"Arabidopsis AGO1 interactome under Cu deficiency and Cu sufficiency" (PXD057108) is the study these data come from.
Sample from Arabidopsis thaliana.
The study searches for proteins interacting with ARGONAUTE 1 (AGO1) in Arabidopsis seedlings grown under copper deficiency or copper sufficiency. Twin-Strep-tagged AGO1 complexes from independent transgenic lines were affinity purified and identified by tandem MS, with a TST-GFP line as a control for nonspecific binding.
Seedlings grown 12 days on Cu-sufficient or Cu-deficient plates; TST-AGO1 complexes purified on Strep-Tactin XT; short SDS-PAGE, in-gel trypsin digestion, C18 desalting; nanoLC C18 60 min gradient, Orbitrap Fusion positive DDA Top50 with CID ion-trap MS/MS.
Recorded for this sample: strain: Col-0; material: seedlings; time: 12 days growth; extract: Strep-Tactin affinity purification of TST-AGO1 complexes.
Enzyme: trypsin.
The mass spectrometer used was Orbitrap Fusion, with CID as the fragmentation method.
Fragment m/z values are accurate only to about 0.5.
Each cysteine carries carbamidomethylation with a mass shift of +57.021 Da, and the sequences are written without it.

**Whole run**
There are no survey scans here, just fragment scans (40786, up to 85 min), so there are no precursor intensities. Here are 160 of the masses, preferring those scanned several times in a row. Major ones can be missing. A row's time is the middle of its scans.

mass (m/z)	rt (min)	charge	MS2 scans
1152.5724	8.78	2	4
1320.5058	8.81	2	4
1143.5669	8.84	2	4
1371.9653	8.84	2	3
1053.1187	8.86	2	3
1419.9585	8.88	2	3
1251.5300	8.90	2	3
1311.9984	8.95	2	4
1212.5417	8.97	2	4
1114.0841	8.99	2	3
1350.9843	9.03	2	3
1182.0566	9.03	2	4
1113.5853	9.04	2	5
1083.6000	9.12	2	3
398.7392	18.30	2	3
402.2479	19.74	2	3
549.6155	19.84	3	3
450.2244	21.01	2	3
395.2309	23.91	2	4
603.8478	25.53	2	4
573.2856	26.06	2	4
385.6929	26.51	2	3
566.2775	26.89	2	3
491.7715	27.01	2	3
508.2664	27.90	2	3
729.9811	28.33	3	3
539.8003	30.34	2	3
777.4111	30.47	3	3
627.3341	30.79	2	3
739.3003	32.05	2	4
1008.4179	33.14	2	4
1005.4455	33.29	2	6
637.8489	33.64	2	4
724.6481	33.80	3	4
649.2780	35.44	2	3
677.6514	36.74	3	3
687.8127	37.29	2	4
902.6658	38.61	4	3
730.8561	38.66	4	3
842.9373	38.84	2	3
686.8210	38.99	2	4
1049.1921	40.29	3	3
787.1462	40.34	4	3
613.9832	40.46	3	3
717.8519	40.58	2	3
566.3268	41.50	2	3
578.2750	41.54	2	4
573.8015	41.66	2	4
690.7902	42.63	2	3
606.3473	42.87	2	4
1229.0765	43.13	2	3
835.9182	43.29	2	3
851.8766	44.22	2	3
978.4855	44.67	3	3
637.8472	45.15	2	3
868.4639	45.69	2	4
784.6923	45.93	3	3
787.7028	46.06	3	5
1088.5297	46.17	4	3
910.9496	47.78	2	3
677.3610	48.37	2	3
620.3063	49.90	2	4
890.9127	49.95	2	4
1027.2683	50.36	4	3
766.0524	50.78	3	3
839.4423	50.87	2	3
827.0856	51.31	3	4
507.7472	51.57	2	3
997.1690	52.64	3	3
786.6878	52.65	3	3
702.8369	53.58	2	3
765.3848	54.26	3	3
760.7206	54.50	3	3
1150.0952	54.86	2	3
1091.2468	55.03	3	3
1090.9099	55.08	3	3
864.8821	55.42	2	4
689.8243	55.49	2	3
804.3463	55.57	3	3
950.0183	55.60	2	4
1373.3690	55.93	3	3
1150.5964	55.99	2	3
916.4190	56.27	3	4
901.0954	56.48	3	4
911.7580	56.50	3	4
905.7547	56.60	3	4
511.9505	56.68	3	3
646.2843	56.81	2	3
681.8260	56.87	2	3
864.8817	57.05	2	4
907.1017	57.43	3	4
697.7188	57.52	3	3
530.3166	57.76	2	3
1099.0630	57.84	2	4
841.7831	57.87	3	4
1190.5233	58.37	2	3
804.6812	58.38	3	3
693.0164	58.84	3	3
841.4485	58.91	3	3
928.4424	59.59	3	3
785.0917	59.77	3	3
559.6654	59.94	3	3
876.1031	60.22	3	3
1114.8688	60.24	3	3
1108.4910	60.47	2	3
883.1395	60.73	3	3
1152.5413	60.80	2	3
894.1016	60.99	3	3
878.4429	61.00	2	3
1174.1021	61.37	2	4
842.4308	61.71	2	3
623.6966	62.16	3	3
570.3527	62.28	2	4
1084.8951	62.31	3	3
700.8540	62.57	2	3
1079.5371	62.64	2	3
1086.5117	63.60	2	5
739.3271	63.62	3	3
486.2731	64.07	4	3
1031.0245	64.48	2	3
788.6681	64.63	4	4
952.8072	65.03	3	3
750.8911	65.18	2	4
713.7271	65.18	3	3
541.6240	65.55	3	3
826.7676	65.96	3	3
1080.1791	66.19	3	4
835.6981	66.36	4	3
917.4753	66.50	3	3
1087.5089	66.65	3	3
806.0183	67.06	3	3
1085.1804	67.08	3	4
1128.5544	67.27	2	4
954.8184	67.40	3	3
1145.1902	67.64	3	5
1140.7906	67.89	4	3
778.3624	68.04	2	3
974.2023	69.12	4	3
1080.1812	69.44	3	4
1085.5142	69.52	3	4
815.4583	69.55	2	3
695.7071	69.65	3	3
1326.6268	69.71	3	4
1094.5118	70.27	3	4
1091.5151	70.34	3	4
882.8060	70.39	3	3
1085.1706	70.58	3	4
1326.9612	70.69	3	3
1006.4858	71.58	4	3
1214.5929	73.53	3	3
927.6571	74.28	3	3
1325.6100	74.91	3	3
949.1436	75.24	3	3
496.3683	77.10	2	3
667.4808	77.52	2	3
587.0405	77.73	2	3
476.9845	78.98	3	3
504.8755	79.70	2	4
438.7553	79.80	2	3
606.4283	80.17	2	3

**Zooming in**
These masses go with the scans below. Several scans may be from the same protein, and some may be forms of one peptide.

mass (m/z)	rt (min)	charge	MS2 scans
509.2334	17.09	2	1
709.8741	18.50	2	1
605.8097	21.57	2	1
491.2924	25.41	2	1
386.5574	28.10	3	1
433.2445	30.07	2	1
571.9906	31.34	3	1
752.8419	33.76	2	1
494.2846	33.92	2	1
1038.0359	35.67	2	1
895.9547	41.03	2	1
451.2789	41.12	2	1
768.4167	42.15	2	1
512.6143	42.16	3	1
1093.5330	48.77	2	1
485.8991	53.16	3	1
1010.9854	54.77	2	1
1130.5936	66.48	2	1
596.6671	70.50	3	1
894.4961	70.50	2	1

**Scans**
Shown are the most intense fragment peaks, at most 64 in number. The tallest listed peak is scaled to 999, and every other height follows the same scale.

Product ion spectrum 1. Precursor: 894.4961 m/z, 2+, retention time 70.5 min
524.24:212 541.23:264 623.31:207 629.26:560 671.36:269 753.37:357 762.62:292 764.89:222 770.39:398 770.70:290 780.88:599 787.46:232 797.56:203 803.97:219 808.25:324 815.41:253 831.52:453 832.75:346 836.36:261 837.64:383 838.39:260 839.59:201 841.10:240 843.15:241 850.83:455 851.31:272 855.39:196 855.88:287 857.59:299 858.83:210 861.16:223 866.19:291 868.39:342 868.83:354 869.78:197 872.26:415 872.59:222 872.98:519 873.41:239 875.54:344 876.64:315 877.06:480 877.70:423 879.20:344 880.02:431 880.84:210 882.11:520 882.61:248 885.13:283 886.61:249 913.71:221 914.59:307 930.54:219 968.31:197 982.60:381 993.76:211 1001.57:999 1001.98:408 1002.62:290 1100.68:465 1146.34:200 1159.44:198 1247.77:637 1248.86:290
Labelled peaks: 914.59 = y7 | 1001.57 = y8 | 1100.68 = y9 | 1247.77 = y10 | 541.23 = b5 | 787.46 = b7 | 524.24 = b5-NH3 | 671.36 = b6-NH3 | 1248.86 = y10 13C
Leading candidate: ALNNQFVSWVQLQLK, probability 90%
Source protein: RanBD1 domain-containing protein (C24_LOCUS17670, A0A5S9XRF1)

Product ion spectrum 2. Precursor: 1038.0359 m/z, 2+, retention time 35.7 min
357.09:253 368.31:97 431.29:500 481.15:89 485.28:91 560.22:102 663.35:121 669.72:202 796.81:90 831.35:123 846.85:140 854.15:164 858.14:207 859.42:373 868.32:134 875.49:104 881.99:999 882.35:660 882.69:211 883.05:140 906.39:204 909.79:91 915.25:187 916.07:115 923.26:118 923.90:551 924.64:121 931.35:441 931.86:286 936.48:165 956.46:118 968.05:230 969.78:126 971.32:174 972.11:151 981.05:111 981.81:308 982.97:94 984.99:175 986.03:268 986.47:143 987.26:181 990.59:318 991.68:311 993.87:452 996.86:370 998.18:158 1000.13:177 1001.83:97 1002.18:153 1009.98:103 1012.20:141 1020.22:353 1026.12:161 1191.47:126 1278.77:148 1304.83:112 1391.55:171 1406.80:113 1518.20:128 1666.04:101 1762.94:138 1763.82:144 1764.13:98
Labelled peaks: 431.29 = y3 | 1191.47 = y11 | 1278.77 = y12 | 1406.80 = y13 | 1666.04 = y15 | 1762.94 = y16 | 881.99 = y16++ | 931.35 = y17++ | 981.05 = y18++ | 971.32 = b9 | 1763.82 = y16 13C
Leading candidate: NVVPMQQSSVTSASLDKQR, probability 99%
Source protein: RanBD1 domain-containing protein (C24_LOCUS17670, A0A5S9XRF1)

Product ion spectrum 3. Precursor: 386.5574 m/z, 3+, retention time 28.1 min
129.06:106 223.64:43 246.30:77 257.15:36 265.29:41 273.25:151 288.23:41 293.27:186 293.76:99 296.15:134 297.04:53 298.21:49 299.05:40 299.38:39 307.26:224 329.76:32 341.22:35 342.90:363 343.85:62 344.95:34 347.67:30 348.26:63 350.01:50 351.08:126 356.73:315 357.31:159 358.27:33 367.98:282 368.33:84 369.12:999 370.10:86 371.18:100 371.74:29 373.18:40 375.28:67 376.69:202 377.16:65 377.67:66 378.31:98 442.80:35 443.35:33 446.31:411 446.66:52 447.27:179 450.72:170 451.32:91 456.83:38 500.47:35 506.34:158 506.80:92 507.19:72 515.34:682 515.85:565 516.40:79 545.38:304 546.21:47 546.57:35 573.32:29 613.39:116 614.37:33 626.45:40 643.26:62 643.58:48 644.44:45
Labelled peaks: 246.30 = y2 | 375.28 = y3 | 446.31 = y4 | 545.38 = y5 | 273.25 = y5++ | 329.76 = y6++ | 450.72 = y8++ | 515.34 = y9++ | 367.98 = y10+++ | 129.06 = b2 | 613.39 = b6 | 307.26 = b6++ | 356.73 = b7++ | 506.34 = b10++ or y9-H2O++ | 546.21 = y5 13C | 614.37 = b6 13C
Leading candidate: GAENKLVAEVK, probability 99%
Source protein: RanBD1 domain-containing protein (C24_LOCUS17670, A0A5S9XRF1)

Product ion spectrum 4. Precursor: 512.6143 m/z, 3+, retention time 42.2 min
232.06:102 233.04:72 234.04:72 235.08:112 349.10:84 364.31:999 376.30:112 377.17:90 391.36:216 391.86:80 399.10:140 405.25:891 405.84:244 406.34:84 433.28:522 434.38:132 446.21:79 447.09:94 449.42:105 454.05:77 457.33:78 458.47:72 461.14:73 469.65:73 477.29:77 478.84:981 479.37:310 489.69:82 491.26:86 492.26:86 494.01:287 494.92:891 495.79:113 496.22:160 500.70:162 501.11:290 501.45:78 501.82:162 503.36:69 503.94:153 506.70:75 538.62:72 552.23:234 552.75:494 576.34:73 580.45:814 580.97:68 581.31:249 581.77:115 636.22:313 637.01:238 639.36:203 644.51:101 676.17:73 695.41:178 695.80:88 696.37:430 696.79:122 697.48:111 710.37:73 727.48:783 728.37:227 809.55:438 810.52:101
Labelled peaks: 376.30 = y3 | 433.28 = y4 | 580.45 = y5 | 727.48 = y6 | 364.31 = y6++ | 449.42 = y8++ | 676.17 = y12++ | 639.36 = b6 | 696.37 = b7 | 349.10 = b7++ | 809.55 = b8 | 405.25 = b8++ | 478.84 = b9++ | 552.75 = b10++ | 580.97 = b11++ | 695.41 = b13++ | 710.37 = y6-NH3 | 506.70 = prec-H2O+++ | 434.38 = y4 13C | 728.37 = y6 13C | 810.52 = b8 13C
Leading candidate: NAKPVEGIFFGTQK, probability 99%
Source protein: RanBD1 domain-containing protein (C24_LOCUS17670, A0A5S9XRF1)

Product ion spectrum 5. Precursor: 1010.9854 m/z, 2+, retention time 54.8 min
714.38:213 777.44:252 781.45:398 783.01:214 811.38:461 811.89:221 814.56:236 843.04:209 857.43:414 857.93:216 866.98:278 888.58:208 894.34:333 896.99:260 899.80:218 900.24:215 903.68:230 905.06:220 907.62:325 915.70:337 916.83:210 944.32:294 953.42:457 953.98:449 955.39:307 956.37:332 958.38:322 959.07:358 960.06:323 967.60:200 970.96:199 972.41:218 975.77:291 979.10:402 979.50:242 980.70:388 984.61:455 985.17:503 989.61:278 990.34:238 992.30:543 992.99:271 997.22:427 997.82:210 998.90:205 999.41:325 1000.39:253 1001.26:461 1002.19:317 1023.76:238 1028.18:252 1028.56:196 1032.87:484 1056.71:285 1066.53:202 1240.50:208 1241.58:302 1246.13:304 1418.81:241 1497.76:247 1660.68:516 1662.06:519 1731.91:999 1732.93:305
Labelled peaks: 781.45 = y7 | 894.34 = y8 | 1066.53 = y10 | 953.98 = y18++ | 955.39 = b9 | 1056.71 = b10 | 1240.50 = b12 | 1497.76 = b14 | 1660.68 = b15 | 1731.91 = b16 | 1028.56 = a10 | 1732.93 = b16 13C
Leading candidate: NAEARDNLATAIQEYAPSS, probability 99%
Source protein: RanBD1 domain-containing protein (C24_LOCUS17670, A0A5S9XRF1)

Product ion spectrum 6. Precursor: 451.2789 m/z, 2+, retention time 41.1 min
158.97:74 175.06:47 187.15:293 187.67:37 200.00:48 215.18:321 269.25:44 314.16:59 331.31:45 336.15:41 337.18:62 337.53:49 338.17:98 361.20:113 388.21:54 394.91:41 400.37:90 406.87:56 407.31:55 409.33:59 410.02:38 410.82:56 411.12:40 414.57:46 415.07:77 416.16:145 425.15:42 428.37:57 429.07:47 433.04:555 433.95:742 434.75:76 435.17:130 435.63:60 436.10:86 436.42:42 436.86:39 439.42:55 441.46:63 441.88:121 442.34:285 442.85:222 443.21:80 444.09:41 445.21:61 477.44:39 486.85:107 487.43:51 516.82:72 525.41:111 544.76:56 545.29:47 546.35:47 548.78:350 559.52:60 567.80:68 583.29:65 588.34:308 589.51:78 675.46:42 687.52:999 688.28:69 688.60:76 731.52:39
Labelled peaks: 175.06 = y1 | 361.20 = y3 | 588.34 = y5 | 687.52 = y6 | 215.18 = b2 | 314.16 = b3 | 428.37 = b4 | 187.15 = a2 | 442.34 = prec-H2O++ | 589.51 = y5 13C
Leading candidate: TLVNLSVR, probability 75%
Source protein: Dolichyl-diphosphooligosaccharide--protein glycosyltransferase subunit 1A (OST1A, Q9SFX3), if the peptide is right

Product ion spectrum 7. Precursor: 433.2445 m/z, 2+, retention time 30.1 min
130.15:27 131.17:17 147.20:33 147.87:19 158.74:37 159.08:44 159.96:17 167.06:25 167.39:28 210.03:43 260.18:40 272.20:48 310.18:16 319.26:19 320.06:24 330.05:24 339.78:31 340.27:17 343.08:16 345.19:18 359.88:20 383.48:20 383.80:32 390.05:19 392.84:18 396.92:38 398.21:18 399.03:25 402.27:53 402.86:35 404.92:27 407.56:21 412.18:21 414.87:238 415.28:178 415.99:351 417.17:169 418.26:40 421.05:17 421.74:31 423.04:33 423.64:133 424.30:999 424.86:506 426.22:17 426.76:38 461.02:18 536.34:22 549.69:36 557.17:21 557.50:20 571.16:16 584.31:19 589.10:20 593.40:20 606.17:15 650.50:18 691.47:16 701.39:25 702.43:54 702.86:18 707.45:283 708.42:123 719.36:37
Labelled peaks: 147.20 = y1 | 260.18 = y2 | 536.34 = y4 | 707.45 = y6 | 159.08 = b2 | 330.05 = b4 | 719.36 = b7 | 130.15 = y1-NH3 | 701.39 = b7-H2O | 702.43 = b7-NH3 | 415.28 = a5 | 424.30 = prec-H2O++ | 708.42 = y6 13C
Leading candidate: GTGNLYIK, probability 99%
Source protein: RanBD1 domain-containing protein (C24_LOCUS17670, A0A5S9XRF1)

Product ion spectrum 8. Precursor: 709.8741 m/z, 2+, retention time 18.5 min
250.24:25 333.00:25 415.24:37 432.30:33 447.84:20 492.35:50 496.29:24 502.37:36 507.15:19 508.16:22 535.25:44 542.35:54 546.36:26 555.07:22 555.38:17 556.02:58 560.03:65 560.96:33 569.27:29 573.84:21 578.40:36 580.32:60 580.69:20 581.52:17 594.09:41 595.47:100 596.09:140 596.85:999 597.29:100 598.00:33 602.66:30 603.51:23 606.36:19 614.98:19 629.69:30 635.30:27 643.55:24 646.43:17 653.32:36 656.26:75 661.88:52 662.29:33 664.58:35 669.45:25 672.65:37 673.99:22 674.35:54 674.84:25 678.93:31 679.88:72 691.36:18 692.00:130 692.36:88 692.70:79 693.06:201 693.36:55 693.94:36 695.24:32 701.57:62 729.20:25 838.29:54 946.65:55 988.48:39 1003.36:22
Labelled peaks: 432.30 = y4 | 946.65 = y9 | 415.24 = y4-NH3 | 542.35 = y5-H2O | 569.27 = b6-H2O
Leading candidate: TLNSGNSANKVSAR, probability 90%
Source protein: Protein MODIFIER OF SNC1 1 (MOS1, Q9SB63)

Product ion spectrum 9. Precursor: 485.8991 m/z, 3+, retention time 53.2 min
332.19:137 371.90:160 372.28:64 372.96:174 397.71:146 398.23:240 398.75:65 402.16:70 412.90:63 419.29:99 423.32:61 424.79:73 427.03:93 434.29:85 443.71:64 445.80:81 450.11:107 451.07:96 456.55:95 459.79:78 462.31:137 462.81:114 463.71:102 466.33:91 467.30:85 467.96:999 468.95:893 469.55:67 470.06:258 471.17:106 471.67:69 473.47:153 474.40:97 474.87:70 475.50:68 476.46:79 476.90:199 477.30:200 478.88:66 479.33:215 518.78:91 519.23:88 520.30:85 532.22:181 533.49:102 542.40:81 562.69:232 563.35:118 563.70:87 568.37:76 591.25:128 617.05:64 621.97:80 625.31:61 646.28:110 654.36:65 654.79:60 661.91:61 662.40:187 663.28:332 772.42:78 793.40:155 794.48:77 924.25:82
Labelled peaks: 332.19 = y3 | 419.29 = y4 | 532.22 = y5 | 663.28 = y6 | 662.40 = b7 | 793.40 = b8 | 924.25 = b9 | 462.81 = b9++ | 519.23 = b10++ | 562.69 = b11++ | 402.16 = y4-NH3 | 591.25 = b6 or b12++ | 646.28 = y6-NH3 or b13-H2O++
Leading candidate: MGPTFGAMMISGQK, probability 90%
Source protein: Thiamine thiazole synthase, chloroplastic (THI1, Q38814)

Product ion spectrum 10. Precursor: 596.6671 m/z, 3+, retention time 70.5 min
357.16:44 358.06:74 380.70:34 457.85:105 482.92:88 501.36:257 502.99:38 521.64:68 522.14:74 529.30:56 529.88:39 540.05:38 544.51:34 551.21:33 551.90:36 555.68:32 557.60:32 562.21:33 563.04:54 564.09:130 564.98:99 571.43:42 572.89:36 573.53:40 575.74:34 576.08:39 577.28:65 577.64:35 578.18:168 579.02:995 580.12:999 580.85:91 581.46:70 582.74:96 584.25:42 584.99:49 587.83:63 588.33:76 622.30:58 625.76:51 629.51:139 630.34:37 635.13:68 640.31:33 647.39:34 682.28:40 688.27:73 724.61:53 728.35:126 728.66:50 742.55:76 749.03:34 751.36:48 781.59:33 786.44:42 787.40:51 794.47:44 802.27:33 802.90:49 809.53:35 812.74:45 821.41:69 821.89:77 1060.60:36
Labelled peaks: 501.36 = y4 | 629.51 = y5 | 728.35 = y6 | 457.85 = y7++ | 787.40 = b7 | 1060.60 = b9 | 580.12 = b10++ | 630.34 = y5 13C
Leading candidate: ALNNQFVSWVQLQLK, probability 90%
Source protein: RanBD1 domain-containing protein (C24_LOCUS17670, A0A5S9XRF1)

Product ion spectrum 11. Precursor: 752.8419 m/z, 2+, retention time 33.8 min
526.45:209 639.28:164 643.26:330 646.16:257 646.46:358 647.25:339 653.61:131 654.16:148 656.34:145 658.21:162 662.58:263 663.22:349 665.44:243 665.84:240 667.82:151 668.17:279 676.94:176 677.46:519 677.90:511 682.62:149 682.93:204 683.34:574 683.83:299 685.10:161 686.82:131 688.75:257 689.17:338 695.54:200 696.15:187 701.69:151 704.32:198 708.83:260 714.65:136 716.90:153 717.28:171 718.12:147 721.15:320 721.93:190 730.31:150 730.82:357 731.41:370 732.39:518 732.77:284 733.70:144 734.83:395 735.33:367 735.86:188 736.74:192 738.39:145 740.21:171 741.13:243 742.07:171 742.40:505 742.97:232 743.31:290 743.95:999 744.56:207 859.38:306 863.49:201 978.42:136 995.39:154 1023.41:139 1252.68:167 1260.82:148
Labelled peaks: 646.46 = y6 | 1252.68 = y12 | 695.54 = y13++ | 859.38 = b8 | 639.28 = b6-H2O | 995.39 = b10-H2O | 743.95 = prec-H2O++
Leading candidate: DHTTAMSDPGTFPK, probability 90%
Source protein: SAC3 family protein A (SAC3A, F4IUY8)

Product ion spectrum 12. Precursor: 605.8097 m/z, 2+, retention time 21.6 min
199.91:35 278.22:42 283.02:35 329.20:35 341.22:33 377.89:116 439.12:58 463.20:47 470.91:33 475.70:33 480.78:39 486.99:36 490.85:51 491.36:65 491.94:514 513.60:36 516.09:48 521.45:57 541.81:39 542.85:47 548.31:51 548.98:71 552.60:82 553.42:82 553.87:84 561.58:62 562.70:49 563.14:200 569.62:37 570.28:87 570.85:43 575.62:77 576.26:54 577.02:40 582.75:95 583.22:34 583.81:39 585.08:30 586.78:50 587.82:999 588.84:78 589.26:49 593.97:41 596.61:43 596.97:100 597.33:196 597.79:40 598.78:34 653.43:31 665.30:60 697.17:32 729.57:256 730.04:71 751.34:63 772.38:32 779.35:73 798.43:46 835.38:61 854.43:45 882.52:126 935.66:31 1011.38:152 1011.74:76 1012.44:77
Labelled peaks: 552.60 = y4 | 653.43 = y5 | 882.52 = y7 | 1011.38 = y8 | 570.28 = y9++ | 329.20 = b3 | 772.38 = b7 | 935.66 = b8 | 596.97 = prec-H2O++
Leading candidate: AKEDNTLYTR, probability 99%
Source protein: SAC3 family protein A (SAC3A, F4IUY8)

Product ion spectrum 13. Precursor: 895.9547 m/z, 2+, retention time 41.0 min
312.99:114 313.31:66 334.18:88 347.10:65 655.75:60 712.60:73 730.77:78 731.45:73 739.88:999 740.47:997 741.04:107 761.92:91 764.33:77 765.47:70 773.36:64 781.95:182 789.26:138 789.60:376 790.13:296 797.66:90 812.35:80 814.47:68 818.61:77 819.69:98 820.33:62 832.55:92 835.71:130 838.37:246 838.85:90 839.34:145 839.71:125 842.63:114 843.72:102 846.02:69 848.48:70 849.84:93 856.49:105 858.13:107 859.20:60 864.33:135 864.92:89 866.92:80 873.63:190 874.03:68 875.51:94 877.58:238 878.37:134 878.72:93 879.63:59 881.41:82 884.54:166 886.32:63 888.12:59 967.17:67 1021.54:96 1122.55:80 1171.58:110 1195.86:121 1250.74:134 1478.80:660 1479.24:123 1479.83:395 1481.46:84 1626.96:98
Relative to scan 2, the neutral mass is about 284.16 Da lighter. Moved by the same mass, divided by the ion's charge: scan 2's y13 to 1122.55 (y11 here), y16 to 1478.80 (y14 here), y16++ to 739.88 (y14++ here), y17++ to 789.60 (y15++ here), y18++ to 838.85 (y16++ here).
Labelled peaks: 820.33 = y8 | 1122.55 = y11 | 1250.74 = y12 | 1478.80 = y14 | 739.88 = y14++ | 789.60 = y15++ | 838.85 = y16++ | 313.31 = b3 | 797.66 = b7 | 884.54 = b8 | 1171.58 = b11 | 1626.96 = b16-H2O | 856.49 = a8
Leading candidate: NVVPMQQSSVTSASLDK, probability 99%
Source protein: RanBD1 domain-containing protein (C24_LOCUS17670, A0A5S9XRF1)

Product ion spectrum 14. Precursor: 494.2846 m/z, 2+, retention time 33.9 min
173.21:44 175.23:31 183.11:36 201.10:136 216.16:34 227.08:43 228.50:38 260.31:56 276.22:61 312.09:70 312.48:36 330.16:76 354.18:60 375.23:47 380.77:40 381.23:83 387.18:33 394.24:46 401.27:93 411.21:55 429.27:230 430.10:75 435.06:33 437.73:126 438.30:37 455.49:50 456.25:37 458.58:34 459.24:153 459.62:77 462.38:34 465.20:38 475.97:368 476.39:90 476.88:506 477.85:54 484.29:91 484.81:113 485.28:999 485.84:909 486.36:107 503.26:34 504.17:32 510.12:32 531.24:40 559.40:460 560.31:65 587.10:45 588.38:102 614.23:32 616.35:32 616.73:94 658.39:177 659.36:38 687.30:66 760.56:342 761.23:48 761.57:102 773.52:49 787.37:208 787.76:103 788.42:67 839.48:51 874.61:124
Labelled peaks: 175.23 = y1 | 276.22 = y2 | 503.26 = y4 | 616.73 = y5 | 760.56 = y7 | 874.61 = y8 | 437.73 = y8++
Leading candidate: INGSLNLTR, probability 60%
Source protein: Probable protein phosphatase 2C 21 (PPC4-2, O81716), if the peptide is right

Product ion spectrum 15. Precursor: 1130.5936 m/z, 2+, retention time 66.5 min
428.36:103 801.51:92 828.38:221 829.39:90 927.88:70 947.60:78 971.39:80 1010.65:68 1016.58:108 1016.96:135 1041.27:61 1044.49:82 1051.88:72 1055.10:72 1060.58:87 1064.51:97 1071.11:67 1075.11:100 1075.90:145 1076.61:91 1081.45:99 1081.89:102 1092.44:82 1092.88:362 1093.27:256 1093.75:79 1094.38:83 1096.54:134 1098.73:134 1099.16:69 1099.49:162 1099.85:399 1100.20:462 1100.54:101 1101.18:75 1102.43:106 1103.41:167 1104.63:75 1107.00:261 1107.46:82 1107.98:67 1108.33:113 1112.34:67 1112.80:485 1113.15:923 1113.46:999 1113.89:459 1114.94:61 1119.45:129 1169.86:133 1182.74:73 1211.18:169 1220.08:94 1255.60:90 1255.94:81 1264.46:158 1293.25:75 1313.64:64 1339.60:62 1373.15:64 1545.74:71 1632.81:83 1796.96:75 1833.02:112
Labelled peaks: 1051.88 = y11-H2O | 428.36 = b5 or y4 | 1632.81 = y16 or b17 | 1833.02 = y18 or b19
Leading candidate: SLAGVTVCDAGCGTGLLSIPLAK, probability 50%
Source protein: Magnesium protoporphyrin IX methyltransferase, chloroplastic (CHLM, Q9SW18), if the peptide is right

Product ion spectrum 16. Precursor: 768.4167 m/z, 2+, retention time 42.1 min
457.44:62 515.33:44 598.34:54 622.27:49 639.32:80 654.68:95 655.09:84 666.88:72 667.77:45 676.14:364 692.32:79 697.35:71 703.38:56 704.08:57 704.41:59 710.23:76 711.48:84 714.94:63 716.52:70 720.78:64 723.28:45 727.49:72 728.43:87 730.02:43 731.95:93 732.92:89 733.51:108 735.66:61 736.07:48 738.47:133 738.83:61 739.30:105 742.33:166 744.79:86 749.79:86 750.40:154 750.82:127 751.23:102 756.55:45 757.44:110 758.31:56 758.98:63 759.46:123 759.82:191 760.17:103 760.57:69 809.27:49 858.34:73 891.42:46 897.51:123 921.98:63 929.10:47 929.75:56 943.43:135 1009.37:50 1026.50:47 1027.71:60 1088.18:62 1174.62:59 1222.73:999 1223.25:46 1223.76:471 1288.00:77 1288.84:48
Same neutral mass as scan 4, in a different charge state and at about the same time. The peaks in common include that scan's b6, y6 and y12++.
Labelled peaks: 727.49 = y6 | 897.51 = y8 | 1026.50 = y9 | 1222.73 = y11 | 676.14 = y12++ | 711.48 = y13++ | 639.32 = b6 | 622.27 = b6-NH3 | 759.46 = prec-H2O++
Leading candidate: NAKPVEGIFFGTQK, probability 90%
Source protein: RanBD1 domain-containing protein (C24_LOCUS17670, A0A5S9XRF1)

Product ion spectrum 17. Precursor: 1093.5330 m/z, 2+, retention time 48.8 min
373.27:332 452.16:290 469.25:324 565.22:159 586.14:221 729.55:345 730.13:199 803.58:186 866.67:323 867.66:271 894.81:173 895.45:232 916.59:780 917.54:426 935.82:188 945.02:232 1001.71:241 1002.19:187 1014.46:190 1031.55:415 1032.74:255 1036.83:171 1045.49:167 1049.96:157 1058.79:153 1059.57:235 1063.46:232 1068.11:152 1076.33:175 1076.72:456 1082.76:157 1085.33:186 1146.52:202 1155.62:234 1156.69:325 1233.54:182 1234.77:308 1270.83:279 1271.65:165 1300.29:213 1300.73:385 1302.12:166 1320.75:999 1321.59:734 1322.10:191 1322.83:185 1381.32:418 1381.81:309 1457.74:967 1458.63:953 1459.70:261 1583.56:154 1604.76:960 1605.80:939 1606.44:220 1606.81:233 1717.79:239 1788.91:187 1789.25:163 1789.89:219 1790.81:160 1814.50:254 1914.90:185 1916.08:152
Labelled peaks: 373.27 = y3 | 916.59 = y8 | 1031.55 = y9 | 1146.52 = y10 | 1233.54 = y11 | 1320.75 = y12 | 1457.74 = y13 | 1604.76 = y14 | 1717.79 = y15 | 1788.91 = y16 | 1036.83 = y19++ | 469.25 = b5 | 729.55 = b7 | 866.67 = b8 | 1155.62 = b11 | 1270.83 = b12 | 1914.90 = b18 | 1014.46 = y9-NH3 | 917.54 = y8 13C | 1032.74 = y9 13C | 1271.65 = b12 13C | 1321.59 = y12 13C | 1458.63 = y13 13C | 1605.80 = y14 13C | 1916.08 = b18 13C
Leading candidate: NALVAIFHSSDDSNENVTPR, probability 99%
Source protein: RanBD1 domain-containing protein (C24_LOCUS17670, A0A5S9XRF1)

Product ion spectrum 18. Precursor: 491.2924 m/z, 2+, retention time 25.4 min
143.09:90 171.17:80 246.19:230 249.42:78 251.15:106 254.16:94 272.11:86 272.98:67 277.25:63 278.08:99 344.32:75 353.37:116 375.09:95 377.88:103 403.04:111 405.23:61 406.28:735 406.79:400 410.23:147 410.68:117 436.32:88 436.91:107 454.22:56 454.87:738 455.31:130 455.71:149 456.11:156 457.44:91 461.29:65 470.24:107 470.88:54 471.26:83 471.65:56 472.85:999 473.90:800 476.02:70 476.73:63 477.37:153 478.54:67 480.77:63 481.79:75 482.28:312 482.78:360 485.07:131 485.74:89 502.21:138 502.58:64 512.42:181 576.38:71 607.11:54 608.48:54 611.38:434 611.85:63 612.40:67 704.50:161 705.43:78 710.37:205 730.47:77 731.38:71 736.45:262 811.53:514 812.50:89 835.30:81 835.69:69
Labelled peaks: 246.19 = y2 | 512.42 = y4 | 611.38 = y5 | 710.37 = y6 | 811.53 = y7 | 406.28 = y7++ | 171.17 = b2 | 272.11 = b3 | 470.24 = b5 | 736.45 = b7 | 254.16 = b3-H2O | 143.09 = a2 | 482.78 = prec-H2O++ | 812.50 = y7 13C
Leading candidate: GITVVHEVK, probability 99%
Source protein: RanBD1 domain-containing protein (C24_LOCUS17670, A0A5S9XRF1)

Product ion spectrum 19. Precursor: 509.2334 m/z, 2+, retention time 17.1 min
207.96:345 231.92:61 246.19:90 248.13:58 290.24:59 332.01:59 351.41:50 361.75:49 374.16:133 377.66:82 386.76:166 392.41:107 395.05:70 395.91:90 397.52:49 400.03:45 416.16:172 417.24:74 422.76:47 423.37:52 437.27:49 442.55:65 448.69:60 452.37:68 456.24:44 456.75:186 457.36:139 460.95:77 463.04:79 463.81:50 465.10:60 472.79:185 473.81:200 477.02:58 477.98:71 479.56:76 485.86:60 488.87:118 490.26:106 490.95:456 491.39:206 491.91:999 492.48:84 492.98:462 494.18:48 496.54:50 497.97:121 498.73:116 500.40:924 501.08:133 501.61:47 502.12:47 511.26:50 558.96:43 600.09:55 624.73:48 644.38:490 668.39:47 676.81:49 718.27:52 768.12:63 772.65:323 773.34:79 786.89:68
Labelled peaks: 644.38 = y8 | 772.65 = y9 | 386.76 = y9++ | 246.19 = b2 | 374.16 = b3 | 490.26 = a5
Leading candidate: NMQGSGGPGGR, probability 95%
Source protein: Zinc finger CCCH domain-containing protein 52 (At5g06770, Q9FG30)

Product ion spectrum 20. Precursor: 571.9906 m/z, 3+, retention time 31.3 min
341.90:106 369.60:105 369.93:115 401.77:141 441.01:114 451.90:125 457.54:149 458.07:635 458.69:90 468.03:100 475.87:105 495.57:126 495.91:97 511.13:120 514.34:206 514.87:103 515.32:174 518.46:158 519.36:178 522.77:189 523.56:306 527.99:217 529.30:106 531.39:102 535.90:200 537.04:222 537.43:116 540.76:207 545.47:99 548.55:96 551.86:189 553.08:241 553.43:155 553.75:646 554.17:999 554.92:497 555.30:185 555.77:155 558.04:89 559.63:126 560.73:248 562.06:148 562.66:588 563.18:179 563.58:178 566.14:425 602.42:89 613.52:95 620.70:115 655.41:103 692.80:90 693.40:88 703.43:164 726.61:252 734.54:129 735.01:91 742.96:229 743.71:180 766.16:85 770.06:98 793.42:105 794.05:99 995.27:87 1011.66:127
Labelled peaks: 703.43 = y6 | 793.42 = y14++ | 1011.66 = b10 | 735.01 = b14++ | 523.56 = b15+++ | 566.14 = prec-H2O+++
Leading candidate: GAENKLVAEVKNTNVK, probability 90%
Source protein: RanBD1 domain-containing protein (C24_LOCUS17670, A0A5S9XRF1)

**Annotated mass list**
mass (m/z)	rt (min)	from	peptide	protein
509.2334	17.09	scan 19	NMQGSGGPGGR	At5g06770
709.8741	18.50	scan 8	TLNSGNSANKVSAR	MOS1
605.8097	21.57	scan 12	AKEDNTLYTR	SAC3A
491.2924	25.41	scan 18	GITVVHEVK	RanBD1 domain-containing protein (A0A5S9XRF1)
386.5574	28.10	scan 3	GAENKLVAEVK	RanBD1 domain-containing protein (A0A5S9XRF1)
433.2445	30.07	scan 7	GTGNLYIK	RanBD1 domain-containing protein (A0A5S9XRF1)
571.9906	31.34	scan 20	GAENKLVAEVKNTNVK	RanBD1 domain-containing protein (A0A5S9XRF1)
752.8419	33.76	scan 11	DHTTAMSDPGTFPK	SAC3A
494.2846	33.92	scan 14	INGSLNLTR (uncertain)	PPC4-2, if the peptide is right
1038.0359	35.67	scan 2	NVVPMQQSSVTSASLDKQR	RanBD1 domain-containing protein (A0A5S9XRF1)
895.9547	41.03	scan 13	NVVPMQQSSVTSASLDK	RanBD1 domain-containing protein (A0A5S9XRF1)
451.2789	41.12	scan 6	TLVNLSVR (uncertain)	OST1A, if the peptide is right
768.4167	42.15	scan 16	NAKPVEGIFFGTQK	RanBD1 domain-containing protein (A0A5S9XRF1)
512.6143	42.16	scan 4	NAKPVEGIFFGTQK	RanBD1 domain-containing protein (A0A5S9XRF1)
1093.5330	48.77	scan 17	NALVAIFHSSDDSNENVTPR	RanBD1 domain-containing protein (A0A5S9XRF1)
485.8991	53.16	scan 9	MGPTFGAMMISGQK	THI1
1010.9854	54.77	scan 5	NAEARDNLATAIQEYAPSS	RanBD1 domain-containing protein (A0A5S9XRF1)
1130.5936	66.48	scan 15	SLAGVTVCDAGCGTGLLSIPLAK (only a guess)	CHLM, if the peptide is right
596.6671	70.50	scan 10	ALNNQFVSWVQLQLK	RanBD1 domain-containing protein (A0A5S9XRF1)
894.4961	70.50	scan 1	ALNNQFVSWVQLQLK	RanBD1 domain-containing protein (A0A5S9XRF1)

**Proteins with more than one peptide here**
- Scans 1, 2, 3, 4, 5, 7, 10, 13, 16, 17, 18 and 20: 10 peptides of RanBD1 domain-containing protein (C24_LOCUS17670, A0A5S9XRF1). These scans cover residues 19-51, 61-75, 123-138, 322-330, 349-356, 398-417 and 425-443 of its 443 residues.
- Scans 11 and 12: 2 peptides of SAC3 family protein A (SAC3A, F4IUY8). These scans cover residues 452-465 and 498-507 of its 1006 residues.